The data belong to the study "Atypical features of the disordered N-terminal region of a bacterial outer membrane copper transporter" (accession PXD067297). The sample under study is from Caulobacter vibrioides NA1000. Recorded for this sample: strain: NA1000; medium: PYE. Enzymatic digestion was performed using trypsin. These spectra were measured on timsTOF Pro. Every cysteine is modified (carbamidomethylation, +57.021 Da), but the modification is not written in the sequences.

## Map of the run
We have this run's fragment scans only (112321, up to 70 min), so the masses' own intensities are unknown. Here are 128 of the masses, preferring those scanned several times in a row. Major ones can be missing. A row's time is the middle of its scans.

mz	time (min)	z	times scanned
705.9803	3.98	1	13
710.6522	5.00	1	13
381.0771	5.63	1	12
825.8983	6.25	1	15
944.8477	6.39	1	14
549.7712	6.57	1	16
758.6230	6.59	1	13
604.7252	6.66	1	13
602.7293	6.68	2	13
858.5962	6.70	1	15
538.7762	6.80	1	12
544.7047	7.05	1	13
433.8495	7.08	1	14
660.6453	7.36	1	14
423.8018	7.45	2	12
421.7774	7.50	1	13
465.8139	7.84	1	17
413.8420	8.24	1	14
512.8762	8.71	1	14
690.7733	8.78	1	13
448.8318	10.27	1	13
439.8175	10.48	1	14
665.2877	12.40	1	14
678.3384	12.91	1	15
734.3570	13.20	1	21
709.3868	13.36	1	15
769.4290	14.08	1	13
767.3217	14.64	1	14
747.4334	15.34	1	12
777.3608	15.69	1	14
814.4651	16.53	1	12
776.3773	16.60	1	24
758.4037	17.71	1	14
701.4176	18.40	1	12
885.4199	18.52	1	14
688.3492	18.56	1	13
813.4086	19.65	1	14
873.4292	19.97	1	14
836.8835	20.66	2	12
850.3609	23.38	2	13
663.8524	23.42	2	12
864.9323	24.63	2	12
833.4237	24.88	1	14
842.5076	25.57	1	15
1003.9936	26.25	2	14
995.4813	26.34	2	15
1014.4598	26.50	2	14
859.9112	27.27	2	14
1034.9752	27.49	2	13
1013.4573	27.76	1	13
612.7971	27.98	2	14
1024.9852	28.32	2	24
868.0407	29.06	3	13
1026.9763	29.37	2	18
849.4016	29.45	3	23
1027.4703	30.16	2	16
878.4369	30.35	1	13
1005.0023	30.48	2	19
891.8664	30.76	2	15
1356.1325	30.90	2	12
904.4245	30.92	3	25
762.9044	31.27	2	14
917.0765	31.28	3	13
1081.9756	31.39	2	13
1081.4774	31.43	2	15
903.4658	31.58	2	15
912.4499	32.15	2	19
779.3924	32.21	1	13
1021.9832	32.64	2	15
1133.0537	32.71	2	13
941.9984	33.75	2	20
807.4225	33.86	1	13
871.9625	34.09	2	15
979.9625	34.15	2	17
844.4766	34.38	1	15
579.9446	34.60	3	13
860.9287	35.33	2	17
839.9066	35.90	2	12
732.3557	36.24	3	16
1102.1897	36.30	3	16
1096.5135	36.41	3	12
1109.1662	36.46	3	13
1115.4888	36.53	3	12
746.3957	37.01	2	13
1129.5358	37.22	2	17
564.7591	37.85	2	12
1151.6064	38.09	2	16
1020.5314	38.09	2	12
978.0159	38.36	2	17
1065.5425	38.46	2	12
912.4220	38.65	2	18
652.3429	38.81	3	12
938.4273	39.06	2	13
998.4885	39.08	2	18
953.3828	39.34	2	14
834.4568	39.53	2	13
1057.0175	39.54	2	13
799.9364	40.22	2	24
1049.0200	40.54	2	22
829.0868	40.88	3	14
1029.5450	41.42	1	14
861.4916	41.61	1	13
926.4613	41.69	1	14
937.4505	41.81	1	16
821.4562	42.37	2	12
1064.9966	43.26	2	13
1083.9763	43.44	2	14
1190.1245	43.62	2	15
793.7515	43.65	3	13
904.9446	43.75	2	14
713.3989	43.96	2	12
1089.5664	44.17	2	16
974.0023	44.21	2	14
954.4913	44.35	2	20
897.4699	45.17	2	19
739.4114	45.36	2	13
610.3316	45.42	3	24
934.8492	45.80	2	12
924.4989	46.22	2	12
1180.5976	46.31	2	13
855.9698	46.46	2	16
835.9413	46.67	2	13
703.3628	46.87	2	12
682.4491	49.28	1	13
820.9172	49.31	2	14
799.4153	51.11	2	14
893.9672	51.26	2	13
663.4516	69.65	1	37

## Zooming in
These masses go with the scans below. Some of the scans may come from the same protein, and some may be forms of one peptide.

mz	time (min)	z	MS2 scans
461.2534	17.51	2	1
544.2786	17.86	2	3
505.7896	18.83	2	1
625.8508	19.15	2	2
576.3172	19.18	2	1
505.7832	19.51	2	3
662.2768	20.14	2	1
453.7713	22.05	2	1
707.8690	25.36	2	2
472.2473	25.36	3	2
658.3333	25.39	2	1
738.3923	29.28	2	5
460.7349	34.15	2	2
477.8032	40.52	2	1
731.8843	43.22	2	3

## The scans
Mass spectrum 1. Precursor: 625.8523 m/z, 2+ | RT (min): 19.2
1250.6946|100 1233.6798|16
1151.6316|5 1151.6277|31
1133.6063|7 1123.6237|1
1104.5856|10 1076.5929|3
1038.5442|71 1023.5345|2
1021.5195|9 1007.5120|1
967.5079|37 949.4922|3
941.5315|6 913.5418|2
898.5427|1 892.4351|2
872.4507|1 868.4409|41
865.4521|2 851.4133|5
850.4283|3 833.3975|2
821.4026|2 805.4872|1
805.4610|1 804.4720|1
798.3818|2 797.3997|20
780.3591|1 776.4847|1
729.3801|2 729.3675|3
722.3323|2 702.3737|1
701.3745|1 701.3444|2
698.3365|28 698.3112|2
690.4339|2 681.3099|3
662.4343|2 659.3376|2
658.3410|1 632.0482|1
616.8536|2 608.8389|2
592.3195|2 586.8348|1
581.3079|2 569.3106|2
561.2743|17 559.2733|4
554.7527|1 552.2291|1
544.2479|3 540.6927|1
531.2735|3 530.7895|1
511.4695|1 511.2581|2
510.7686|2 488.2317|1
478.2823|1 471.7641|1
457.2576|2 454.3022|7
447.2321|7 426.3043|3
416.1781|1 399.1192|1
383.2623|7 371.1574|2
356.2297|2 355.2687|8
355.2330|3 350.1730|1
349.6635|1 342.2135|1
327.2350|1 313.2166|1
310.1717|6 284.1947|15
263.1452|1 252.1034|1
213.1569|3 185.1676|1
Peptide matches:
  VLAVAVHNHYK (very high, 99%)
From: ATP-dependent Clp protease ATP-binding subunit ClpX (clpX, B8GX14)
Peak labels:
a2: 185.1676
b2: 213.1569
b3: 284.1947
y2: 310.1717
internal-LAVA: 355.2330
a4: 355.2687
b4: 383.2623
a5: 426.3043
y3: 447.2321
b5: 454.3022
internal-VHNH: 488.2317
y9-NH3^2: 511.2581
y4-NH3: 544.2479
internal-HNHY: 552.2291
y4: 561.2743
prec-H2O^2: 616.8536
a7: 662.4343
y5-NH3: 681.3099
b7: 690.4339
y5: 698.3365
y6: 797.3997
b8: 804.4720
y7-NH3: 851.4133
y7: 868.4409
b9: 941.5315
y8: 967.5079
y9-NH3: 1021.5195
y9: 1038.5442
a10: 1076.5929
b10: 1104.5856
y10: 1151.6316
prec: 1250.6946

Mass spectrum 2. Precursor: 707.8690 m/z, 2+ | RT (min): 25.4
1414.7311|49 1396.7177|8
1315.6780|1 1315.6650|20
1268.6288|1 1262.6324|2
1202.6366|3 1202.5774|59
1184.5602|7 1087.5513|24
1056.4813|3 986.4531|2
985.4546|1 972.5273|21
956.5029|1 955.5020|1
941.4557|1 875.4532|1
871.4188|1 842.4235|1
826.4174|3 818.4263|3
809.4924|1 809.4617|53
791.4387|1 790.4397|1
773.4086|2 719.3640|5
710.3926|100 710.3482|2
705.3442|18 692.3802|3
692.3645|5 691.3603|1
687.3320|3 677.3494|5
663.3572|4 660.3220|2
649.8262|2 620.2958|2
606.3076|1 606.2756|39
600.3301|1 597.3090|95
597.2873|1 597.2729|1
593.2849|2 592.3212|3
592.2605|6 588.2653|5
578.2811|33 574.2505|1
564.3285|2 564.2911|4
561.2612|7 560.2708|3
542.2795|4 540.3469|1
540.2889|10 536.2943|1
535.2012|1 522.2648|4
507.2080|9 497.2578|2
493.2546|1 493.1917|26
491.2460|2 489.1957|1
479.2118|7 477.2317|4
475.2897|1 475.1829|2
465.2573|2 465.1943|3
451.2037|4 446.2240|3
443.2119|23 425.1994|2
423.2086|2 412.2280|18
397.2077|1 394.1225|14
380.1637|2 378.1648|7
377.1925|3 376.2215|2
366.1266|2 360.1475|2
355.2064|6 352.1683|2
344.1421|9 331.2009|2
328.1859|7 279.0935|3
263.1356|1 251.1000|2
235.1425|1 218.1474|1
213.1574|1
Peptide matches:
  VLDDYVIGQGHAK (very high, 99%)
From: ATP-dependent Clp protease ATP-binding subunit ClpX (clpX, B8GX14)
Peak labels:
b2: 213.1574
y2: 218.1474
b3: 328.1859
internal-LDD: 344.1421
y3: 355.2064
internal-YVI: 376.2215
internal-DYV: 378.1648
internal-GQGH: 380.1637
internal-DDY: 394.1225
y4: 412.2280
b4-H2O: 425.1994
b4: 443.2119
internal-DYVI: 491.2460
internal-DDYV: 493.1917
internal-LDDY: 507.2080
y5: 540.2889
a5: 578.2811
b5-H2O: 588.2653
y11-NH3^2: 593.2849
y6: 597.3090
b5: 606.2756
y12-NH3^2: 649.8262
a6: 677.3494
b6-H2O: 687.3320
b6: 705.3442
y7: 710.3926
y8: 809.4617
b7: 818.4263
b8: 875.4532
y9-NH3: 955.5020
y9-NH3+i: 956.5029
y9: 972.5273
y10: 1087.5513
y11-H2O: 1184.5602
y11: 1202.5774
b12: 1268.6288
y12: 1315.6650
prec: 1414.7311

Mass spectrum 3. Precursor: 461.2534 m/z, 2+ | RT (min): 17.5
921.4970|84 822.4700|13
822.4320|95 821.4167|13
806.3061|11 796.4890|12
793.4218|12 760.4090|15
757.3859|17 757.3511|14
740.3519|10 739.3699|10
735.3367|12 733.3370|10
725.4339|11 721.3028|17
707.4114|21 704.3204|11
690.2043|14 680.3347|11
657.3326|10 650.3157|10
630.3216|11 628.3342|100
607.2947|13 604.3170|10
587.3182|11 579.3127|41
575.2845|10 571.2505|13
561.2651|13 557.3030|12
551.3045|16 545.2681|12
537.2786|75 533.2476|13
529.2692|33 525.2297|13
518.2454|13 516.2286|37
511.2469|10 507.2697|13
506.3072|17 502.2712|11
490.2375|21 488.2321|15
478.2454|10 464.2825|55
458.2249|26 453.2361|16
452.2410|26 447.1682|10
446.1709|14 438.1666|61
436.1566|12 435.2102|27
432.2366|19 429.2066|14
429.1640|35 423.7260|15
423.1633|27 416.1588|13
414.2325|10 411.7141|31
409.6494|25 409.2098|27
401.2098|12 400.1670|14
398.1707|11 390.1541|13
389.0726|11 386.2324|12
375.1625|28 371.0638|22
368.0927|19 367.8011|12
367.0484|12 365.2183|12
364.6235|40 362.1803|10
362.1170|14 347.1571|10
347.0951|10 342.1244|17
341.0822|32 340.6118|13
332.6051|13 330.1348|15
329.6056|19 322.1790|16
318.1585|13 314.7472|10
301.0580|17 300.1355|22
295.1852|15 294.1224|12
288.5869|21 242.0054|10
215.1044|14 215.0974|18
Peptide matches:
  VDKDVAFK (very high, 99%)
From: Acyl-CoA dehydrogenase (CCNA_02563, A0A0H3C9E8)
Peak labels:
b2: 215.1044
y3: 365.2183
y7^2: 411.7141
internal-KDVA: 414.2325
b4: 458.2249
y4: 464.2825
b5: 557.3030
y5: 579.3127
b6: 628.3342
y6: 707.4114
b7-H2O: 757.3859
y7: 822.4320

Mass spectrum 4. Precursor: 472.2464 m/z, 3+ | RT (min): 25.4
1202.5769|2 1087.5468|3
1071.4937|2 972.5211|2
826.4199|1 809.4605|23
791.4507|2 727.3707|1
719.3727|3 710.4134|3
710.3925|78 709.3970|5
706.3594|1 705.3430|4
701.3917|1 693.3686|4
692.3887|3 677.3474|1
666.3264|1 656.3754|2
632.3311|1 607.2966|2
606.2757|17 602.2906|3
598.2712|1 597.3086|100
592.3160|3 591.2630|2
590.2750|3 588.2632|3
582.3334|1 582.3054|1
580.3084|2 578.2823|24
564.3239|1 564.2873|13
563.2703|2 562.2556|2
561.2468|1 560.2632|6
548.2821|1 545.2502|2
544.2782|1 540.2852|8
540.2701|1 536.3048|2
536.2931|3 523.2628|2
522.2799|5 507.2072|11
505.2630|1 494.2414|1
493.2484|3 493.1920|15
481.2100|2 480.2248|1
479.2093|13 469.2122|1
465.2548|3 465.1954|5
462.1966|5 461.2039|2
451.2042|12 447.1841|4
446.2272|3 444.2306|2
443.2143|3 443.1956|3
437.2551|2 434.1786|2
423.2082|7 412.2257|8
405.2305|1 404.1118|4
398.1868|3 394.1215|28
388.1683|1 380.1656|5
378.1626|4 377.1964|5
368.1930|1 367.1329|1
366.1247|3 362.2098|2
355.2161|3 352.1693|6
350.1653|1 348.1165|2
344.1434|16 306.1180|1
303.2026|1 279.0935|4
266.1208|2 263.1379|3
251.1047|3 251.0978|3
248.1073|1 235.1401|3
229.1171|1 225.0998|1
Same neutral mass as scan 2, in a different charge state and at about the same time. Shared peaks include that scan's y4, y5, y6, y7, y8, y9, y10 and y11.
Peptide matches:
  VLDDYVIGQGHAK (very high, 99%)
From: ATP-dependent Clp protease ATP-binding subunit ClpX (clpX, B8GX14)
Peak labels:
internal-LD: 229.1171
internal-YV: 263.1379
internal-LDD: 344.1434
internal-DYV: 378.1626
internal-GQGH: 380.1656
internal-DDY: 394.1215
y8^2: 405.2305
y4: 412.2257
b4: 443.2143
internal-DDYV: 493.1920
internal-LDDY: 507.2072
y5-NH3: 523.2628
y5: 540.2852
y10^2: 544.2782
a5: 578.2823
b5-H2O: 588.2632
y6: 597.3086
b5: 606.2757
a6: 677.3474
y7-NH3: 693.3686
b6: 705.3430
y7: 710.3925
y8: 809.4605
y9: 972.5211
y10: 1087.5468
y11: 1202.5769

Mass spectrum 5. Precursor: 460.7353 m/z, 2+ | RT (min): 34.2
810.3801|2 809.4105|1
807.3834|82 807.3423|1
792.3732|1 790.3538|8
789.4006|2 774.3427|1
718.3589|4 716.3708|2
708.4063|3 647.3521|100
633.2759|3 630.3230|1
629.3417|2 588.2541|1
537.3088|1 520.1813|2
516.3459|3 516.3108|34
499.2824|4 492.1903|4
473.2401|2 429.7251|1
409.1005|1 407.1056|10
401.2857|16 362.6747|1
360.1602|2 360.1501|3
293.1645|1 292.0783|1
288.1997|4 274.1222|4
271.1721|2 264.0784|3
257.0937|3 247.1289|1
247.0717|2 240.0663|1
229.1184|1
Peptide matches:
  LCMDIIR (very high, 99%)
From: ATP-dependent Clp protease ATP-binding subunit ClpX (clpX, B8GX14)
Peak labels:
internal-DI: 229.1184
internal-MD: 247.0717
y2-NH3: 271.1721
b2: 274.1222
y2: 288.1997
internal-CM: 292.0783
internal-MDI: 360.1602
y3: 401.2857
internal-CMD: 407.1056
internal-MDII: 473.2401
a4: 492.1903
y4-NH3: 499.2824
y4: 516.3108
b4: 520.1813
y5-H2O: 629.3417
y5-NH3: 630.3230
b5: 633.2759
y5: 647.3521
y6-NH3: 790.3538
y6: 807.3834

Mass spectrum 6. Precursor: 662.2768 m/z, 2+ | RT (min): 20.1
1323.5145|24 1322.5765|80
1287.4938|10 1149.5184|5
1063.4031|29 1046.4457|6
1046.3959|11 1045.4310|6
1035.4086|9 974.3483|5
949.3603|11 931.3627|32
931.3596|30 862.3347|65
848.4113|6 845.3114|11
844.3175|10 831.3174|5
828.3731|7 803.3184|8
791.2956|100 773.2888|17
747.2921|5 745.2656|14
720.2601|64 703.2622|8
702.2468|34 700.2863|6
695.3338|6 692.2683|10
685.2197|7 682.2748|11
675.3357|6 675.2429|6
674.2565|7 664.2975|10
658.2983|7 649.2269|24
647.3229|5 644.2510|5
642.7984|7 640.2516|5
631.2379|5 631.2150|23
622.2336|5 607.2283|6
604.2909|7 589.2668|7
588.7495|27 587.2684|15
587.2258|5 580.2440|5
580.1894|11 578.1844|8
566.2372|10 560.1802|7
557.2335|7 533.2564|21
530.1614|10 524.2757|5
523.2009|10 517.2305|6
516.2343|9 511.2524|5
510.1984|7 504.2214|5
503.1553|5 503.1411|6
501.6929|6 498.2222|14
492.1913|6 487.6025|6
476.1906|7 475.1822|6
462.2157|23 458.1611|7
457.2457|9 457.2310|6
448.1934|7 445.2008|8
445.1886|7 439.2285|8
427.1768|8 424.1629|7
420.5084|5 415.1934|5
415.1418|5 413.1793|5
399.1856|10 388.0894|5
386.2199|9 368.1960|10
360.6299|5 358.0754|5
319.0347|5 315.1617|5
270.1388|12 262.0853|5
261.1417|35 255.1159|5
Peptide matches:
  TCSGGDAAAASNLE (very high, 99%)
From: Disulfide bond formation protein B (CCNA_02279, A0A0H3CBN9)
Peak labels:
y2: 261.1417
b2: 262.0853
y4-NH3: 445.1886
y4: 462.2157
y5-NH3: 516.2343
y5: 533.2564
b6-H2O: 560.1802
b6: 578.1844
y6-NH3: 587.2684
y6: 604.2909
b7-H2O: 631.2150
b7: 649.2269
y7-NH3: 658.2983
y7: 675.3357
a8: 692.2683
b8-H2O: 702.2468
b8: 720.2601
b9-H2O: 773.2888
b9: 791.2956
b10-H2O: 844.3175
b10: 862.3347
b11-H2O: 931.3596
b11: 949.3603
a12: 1035.4086
y12-NH3: 1045.4310
b12-NH3: 1046.3959
b12: 1063.4031

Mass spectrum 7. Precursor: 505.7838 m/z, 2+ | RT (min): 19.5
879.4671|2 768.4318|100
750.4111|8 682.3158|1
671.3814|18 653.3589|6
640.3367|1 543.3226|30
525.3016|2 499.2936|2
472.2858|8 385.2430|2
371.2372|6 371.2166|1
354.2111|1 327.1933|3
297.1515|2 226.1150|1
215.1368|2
Peptide matches:
  LEPQATPVR (very high, 99%)
From: Disulfide bond formation protein B (CCNA_02279, A0A0H3CBN9)
Peak labels:
a2: 215.1368
y3-NH3: 354.2111
y3: 371.2372
y4: 472.2858
y5: 543.3226
y6: 671.3814
y7: 768.4318
y8-H2O: 879.4671

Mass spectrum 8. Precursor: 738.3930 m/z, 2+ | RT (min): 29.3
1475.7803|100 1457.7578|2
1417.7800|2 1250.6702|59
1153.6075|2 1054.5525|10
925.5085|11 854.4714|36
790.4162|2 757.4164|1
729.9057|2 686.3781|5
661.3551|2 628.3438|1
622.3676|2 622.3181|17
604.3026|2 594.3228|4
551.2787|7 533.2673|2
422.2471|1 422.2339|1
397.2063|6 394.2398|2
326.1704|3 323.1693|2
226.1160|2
Peptide matches:
  GPAPVEAPAPSIVDR (very high, 99%)
From: Disulfide bond formation protein B (CCNA_02279, A0A0H3CBN9)
Peak labels:
b3: 226.1160
b4: 323.1693
internal-PVE: 326.1704
a5: 394.2398
internal-APVE: 397.2063
b5: 422.2339
b6-H2O: 533.2673
b6: 551.2787
a7: 594.3228
b7-H2O: 604.3026
b7: 622.3181
y13^2: 661.3551
y6: 686.3781
y7: 757.4164
b9: 790.4162
y8: 854.4714
y9: 925.5085
y10: 1054.5525
y11: 1153.6075
y12: 1250.6702
prec: 1475.7803

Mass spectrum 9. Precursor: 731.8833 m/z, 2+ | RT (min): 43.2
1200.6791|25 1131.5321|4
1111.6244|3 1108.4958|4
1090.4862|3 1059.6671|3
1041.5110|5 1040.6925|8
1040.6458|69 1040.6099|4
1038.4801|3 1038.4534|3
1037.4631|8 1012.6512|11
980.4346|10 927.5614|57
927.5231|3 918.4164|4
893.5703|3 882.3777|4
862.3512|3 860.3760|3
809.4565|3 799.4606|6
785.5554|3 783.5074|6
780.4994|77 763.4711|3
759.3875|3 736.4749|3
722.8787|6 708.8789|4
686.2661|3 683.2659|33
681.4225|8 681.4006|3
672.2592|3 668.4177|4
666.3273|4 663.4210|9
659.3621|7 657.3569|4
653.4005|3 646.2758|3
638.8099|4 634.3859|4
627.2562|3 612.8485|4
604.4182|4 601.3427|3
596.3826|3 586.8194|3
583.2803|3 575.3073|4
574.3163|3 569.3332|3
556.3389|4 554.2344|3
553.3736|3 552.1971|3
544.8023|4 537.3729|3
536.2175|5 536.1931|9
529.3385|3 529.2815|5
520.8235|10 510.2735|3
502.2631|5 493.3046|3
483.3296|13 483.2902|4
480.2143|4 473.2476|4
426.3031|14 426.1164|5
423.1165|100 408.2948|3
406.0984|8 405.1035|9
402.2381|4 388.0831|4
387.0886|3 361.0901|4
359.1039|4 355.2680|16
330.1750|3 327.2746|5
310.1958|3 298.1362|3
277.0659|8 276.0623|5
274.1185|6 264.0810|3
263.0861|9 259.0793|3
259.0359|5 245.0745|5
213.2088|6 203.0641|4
Peptide matches:
  KLIAGPTVFICDE (very high, 99%)
From: ATP-dependent Clp protease ATP-binding subunit ClpX (clpX, B8GX14)
Peak labels:
y2-H2O: 245.0745
y2: 263.0861
internal-IC: 274.1185
internal-CD: 276.0623
a3: 327.2746
b3: 355.2680
y3-H2O: 405.1035
b4-H2O: 408.2948
y3: 423.1165
b4: 426.3031
b5: 483.3296
b10^2: 520.8235
y4: 536.1931
internal-FICD: 536.2175
b7-H2O: 663.4210
b7: 681.4225
y5: 683.2659
prec-H2O^2: 722.8787
b8-NH3: 763.4711
b8: 780.4994
b9: 927.5614
y8: 980.4346
a10: 1012.6512
y9: 1037.4631
b10: 1040.6458
y10-H2O: 1090.4862
y10: 1108.4958
b11: 1200.6791

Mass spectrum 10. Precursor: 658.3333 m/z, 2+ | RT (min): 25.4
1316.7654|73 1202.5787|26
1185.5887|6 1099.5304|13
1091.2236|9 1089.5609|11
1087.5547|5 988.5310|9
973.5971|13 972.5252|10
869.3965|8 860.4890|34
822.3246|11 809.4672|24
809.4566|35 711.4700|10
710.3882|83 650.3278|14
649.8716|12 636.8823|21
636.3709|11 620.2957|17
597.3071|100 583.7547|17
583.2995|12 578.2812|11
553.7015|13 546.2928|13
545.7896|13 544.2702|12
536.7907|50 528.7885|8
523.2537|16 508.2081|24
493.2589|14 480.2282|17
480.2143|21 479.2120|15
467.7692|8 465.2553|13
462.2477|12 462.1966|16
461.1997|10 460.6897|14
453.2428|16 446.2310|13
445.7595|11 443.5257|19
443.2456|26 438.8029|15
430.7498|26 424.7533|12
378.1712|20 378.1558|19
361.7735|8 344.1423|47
Compared with scan 4, this peptide measures about 99.07 Da lighter. Shared peaks include that scan's y6, y7, y8, y9, y10, y10^2 and y11. Moved by the same mass: scan 4's b4 to 344.1423 (b3 here).
Peptide matches:
  LDDYVIGQGHAK (very high, 99%)
From: ATP-dependent Clp protease ATP-binding subunit ClpX (clpX, B8GX14)
Peak labels:
b3: 344.1423
y5-NH3: 523.2537
y10^2: 544.2702
y6: 597.3071
y7: 710.3882
y8: 809.4672
y9: 972.5252
y10: 1087.5547
y11: 1202.5787

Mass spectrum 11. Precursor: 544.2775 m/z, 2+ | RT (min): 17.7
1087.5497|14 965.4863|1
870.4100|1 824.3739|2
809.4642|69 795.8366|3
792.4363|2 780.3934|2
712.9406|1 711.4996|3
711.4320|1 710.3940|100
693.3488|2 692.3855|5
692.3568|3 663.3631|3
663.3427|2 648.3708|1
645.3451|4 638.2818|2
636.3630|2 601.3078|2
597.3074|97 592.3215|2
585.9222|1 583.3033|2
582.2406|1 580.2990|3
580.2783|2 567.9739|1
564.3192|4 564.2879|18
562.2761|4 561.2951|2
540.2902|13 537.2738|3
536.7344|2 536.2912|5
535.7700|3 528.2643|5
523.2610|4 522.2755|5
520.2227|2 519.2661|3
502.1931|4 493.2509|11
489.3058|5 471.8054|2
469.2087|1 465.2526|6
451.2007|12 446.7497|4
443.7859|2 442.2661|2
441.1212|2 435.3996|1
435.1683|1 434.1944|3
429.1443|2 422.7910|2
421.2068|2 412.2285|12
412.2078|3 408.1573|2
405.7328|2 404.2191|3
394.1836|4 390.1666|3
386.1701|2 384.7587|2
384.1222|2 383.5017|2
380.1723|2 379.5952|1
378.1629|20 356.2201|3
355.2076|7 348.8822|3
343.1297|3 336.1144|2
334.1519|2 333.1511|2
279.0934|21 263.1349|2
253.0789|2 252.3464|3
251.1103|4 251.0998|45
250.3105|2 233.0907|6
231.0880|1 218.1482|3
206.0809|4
Compared with scan 10, this peptide measures about 228.11 Da lighter. Shared peaks include scan 10's y6, y7 and y8.
Peptide matches:
  DYVIGQGHAK (very high, 99%)
From: ATP-dependent Clp protease ATP-binding subunit ClpX (clpX, B8GX14)
Peak labels:
y2: 218.1482
a2: 251.0998
b2: 279.0934
y3: 355.2076
b3: 378.1629
internal-QGHA: 394.1836
y4: 412.2285
y5-NH3: 523.2610
prec-NH3^2: 535.7700
y5: 540.2902
y6-NH3: 580.2783
y6: 597.3074
y7: 710.3940
y8-NH3: 792.4363
y8: 809.4642
b8: 870.4100
prec: 1087.5497

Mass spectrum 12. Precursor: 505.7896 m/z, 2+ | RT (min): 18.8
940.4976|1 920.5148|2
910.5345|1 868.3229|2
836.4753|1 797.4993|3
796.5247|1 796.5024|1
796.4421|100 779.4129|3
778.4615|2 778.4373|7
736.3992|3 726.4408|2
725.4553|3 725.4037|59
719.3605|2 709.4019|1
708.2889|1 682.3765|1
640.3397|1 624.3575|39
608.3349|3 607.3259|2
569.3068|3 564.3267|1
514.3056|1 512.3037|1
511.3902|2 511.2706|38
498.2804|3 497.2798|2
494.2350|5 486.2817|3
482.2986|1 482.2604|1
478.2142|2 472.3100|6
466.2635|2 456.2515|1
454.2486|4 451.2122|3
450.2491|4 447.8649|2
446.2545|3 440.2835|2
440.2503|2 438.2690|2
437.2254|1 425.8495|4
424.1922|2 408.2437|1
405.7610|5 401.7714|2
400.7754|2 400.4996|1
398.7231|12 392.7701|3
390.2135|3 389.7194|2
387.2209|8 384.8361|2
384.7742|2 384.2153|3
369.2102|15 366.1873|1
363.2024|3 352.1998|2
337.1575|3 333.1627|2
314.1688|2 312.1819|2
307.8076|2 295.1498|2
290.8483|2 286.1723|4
Peptide matches:
  TIATIGAAHR (very high, 99%)
From: N-acetylglucosamine-6-phosphate deacetylase (CCNA_00452, A0A0H3C4P8)
Peak labels:
b3: 286.1723
y2-NH3: 295.1498
y2: 312.1819
internal-GAAH: 337.1575
y7^2: 363.2024
y3-NH3: 366.1873
b4-H2O: 369.2102
b4: 387.2209
y8-H2O^2: 389.7194
y8-NH3^2: 390.2135
y8^2: 398.7231
y4-NH3: 437.2254
y9-H2O^2: 446.2545
y4: 454.2486
b5-H2O: 482.2986
prec-NH3^2: 497.2798
y5: 511.2706
y6-NH3: 607.3259
y6: 624.3575
y7: 725.4037
y8-H2O: 778.4373
y8-NH3: 779.4129
y8: 796.4421
b9: 836.4753

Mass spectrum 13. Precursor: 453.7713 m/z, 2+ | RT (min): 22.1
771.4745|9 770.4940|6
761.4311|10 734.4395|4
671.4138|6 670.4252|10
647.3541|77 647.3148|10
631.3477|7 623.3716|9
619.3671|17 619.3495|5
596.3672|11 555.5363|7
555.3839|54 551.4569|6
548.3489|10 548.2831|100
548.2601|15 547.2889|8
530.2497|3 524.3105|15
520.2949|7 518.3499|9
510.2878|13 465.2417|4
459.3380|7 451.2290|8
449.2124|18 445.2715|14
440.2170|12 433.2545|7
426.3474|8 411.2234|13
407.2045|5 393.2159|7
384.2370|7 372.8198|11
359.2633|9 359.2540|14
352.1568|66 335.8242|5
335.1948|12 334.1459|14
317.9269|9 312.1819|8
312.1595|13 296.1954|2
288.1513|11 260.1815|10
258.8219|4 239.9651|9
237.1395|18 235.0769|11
Peptide matches:
  HVDPVVLK (very high, 98%)
From: N-acetylglucosamine-6-phosphate deacetylase (CCNA_00452, A0A0H3C4P8)
Peak labels:
internal-PVV: 296.1954
b3-H2O: 334.1459
b3: 352.1568
y3: 359.2633
internal-VDPV: 411.2234
b4: 449.2124
b5: 548.2831
y5: 555.3839
a6: 619.3495
b6: 647.3541
y6: 670.4252

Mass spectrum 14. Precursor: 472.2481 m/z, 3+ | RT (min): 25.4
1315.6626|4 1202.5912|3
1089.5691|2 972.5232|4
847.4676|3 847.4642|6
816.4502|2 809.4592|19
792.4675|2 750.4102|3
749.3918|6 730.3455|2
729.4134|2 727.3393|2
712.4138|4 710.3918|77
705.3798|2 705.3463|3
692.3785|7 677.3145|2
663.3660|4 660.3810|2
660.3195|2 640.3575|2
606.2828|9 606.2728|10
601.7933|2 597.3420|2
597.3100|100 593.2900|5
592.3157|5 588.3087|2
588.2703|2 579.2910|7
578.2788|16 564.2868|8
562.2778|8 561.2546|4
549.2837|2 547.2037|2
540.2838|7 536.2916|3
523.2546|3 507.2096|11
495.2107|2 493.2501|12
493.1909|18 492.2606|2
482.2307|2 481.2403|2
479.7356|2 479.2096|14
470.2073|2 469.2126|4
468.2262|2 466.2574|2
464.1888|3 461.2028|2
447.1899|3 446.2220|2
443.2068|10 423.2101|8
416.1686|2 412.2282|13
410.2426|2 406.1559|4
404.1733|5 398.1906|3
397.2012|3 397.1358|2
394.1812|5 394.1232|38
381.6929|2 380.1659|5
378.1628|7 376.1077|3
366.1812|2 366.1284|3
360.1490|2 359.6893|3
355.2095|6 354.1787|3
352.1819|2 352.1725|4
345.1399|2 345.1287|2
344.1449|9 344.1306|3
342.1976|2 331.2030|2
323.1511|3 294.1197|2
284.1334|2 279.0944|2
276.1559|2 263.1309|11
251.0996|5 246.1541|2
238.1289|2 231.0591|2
Same neutral mass as scan 2, in a different charge state and at about the same time. Shared peaks include scan 2's y4, y5, y6, y7, y8, y9, y11 and y12.
Peptide matches:
  VLDDYVIGQGHAK (very high, 99%)
From: ATP-dependent Clp protease ATP-binding subunit ClpX (clpX, B8GX14)
Peak labels:
internal-DD: 231.0591
internal-DY-CO: 251.0996
internal-DY: 279.0944
internal-LDD: 344.1449
y3: 355.2095
internal-DYV: 378.1628
internal-GQGH: 380.1659
internal-DDY: 394.1232
internal-QGHA: 394.1812
y4: 412.2282
b4: 443.2068
internal-DDYV: 493.1909
internal-LDDY: 507.2096
y5-NH3: 523.2546
y5: 540.2838
a5: 578.2788
b5-H2O: 588.2703
y6: 597.3100
y11^2: 601.7933
b5: 606.2728
b6: 705.3463
y7: 710.3918
y8: 809.4592
y9: 972.5232
y11: 1202.5912
y12: 1315.6626

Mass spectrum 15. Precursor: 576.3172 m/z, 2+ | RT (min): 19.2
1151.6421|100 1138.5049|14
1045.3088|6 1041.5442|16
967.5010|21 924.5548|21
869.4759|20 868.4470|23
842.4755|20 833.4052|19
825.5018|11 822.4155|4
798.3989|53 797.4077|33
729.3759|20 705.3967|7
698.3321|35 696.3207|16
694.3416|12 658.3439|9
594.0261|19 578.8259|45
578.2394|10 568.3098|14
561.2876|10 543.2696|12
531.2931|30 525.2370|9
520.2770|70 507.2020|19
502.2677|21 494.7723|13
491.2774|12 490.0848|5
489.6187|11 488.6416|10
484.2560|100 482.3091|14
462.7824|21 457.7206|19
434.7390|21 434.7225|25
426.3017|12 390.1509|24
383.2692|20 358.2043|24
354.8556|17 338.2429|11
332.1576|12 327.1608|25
Relative to scan 1, this peptide measures about 99.07 Da lighter. The peaks in common include scan 1's y4, y5, y6, y7 and y8. Shifted by that mass: scan 1's b8 to 705.3967 (b7 here), b9 to 842.4755 (b8 here).
Peptide matches:
  LAVAVHNHYK (very high, 99%)
From: ATP-dependent Clp protease ATP-binding subunit ClpX (clpX, B8GX14)
Peak labels:
y7^2: 434.7225
y8^2: 484.2560
y4: 561.2876
y5: 698.3321
b7: 705.3967
y6: 797.4077
b8: 842.4755
y7: 868.4470
y8: 967.5010

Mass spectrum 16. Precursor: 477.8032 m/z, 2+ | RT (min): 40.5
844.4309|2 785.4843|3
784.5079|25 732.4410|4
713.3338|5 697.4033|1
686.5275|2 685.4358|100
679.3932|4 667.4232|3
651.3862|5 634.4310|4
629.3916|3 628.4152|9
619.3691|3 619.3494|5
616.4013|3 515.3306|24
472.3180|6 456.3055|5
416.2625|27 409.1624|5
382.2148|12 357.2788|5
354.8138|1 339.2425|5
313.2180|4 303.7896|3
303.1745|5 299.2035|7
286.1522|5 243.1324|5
Peptide matches:
  GLVGLVLQR (high, 90%)
From: Disulfide bond formation protein B (CCNA_02279, A0A0H3CBN9)
Peak labels:
y2-NH3: 286.1522
y2: 303.1745
y3: 416.2625
y4: 515.3306
y5: 628.4152
b7-H2O: 634.4310
y6: 685.4358
y7: 784.5079

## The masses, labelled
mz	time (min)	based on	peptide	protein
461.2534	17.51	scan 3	VDKDVAFK	Acyl-CoA dehydrogenase (A0A0H3C9E8)
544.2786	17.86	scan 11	DYVIGQGHAK	clpX
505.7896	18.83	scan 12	TIATIGAAHR	N-acetylglucosamine-6-phosphate deacetylase (A0A0H3C4P8)
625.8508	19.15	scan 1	VLAVAVHNHYK	clpX
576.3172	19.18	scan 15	LAVAVHNHYK	clpX
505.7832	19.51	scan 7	LEPQATPVR	Disulfide bond formation protein B (A0A0H3CBN9)
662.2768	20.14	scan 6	TCSGGDAAAASNLE	Disulfide bond formation protein B (A0A0H3CBN9)
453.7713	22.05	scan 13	HVDPVVLK	N-acetylglucosamine-6-phosphate deacetylase (A0A0H3C4P8)
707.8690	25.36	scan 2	VLDDYVIGQGHAK	clpX
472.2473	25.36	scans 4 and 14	VLDDYVIGQGHAK	clpX
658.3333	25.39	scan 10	LDDYVIGQGHAK	clpX
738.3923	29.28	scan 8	GPAPVEAPAPSIVDR	Disulfide bond formation protein B (A0A0H3CBN9)
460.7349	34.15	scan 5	LCMDIIR	clpX
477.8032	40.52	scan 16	GLVGLVLQR	Disulfide bond formation protein B (A0A0H3CBN9)
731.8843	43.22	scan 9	KLIAGPTVFICDE	clpX

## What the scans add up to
- Scans 1, 2, 4, 5, 9, 10, 11, 14 and 15: 7 peptides of ATP-dependent Clp protease ATP-binding subunit ClpX (clpX, B8GX14). These scans cover residues 27-39, 43-49, 72-84 and 86-96 of its 420 residues.
- Scans 6, 7, 8 and 16: 4 peptides of Disulfide bond formation protein B (CCNA_02279, A0A0H3CBN9). These scans cover residues 17-40, 93-101 and 143-156 of its 209 residues.
- Scans 12 and 13: 2 peptides of N-acetylglucosamine-6-phosphate deacetylase (CCNA_00452, A0A0H3C4P8). These scans cover residues 77-86 and 249-256 of its 378 residues.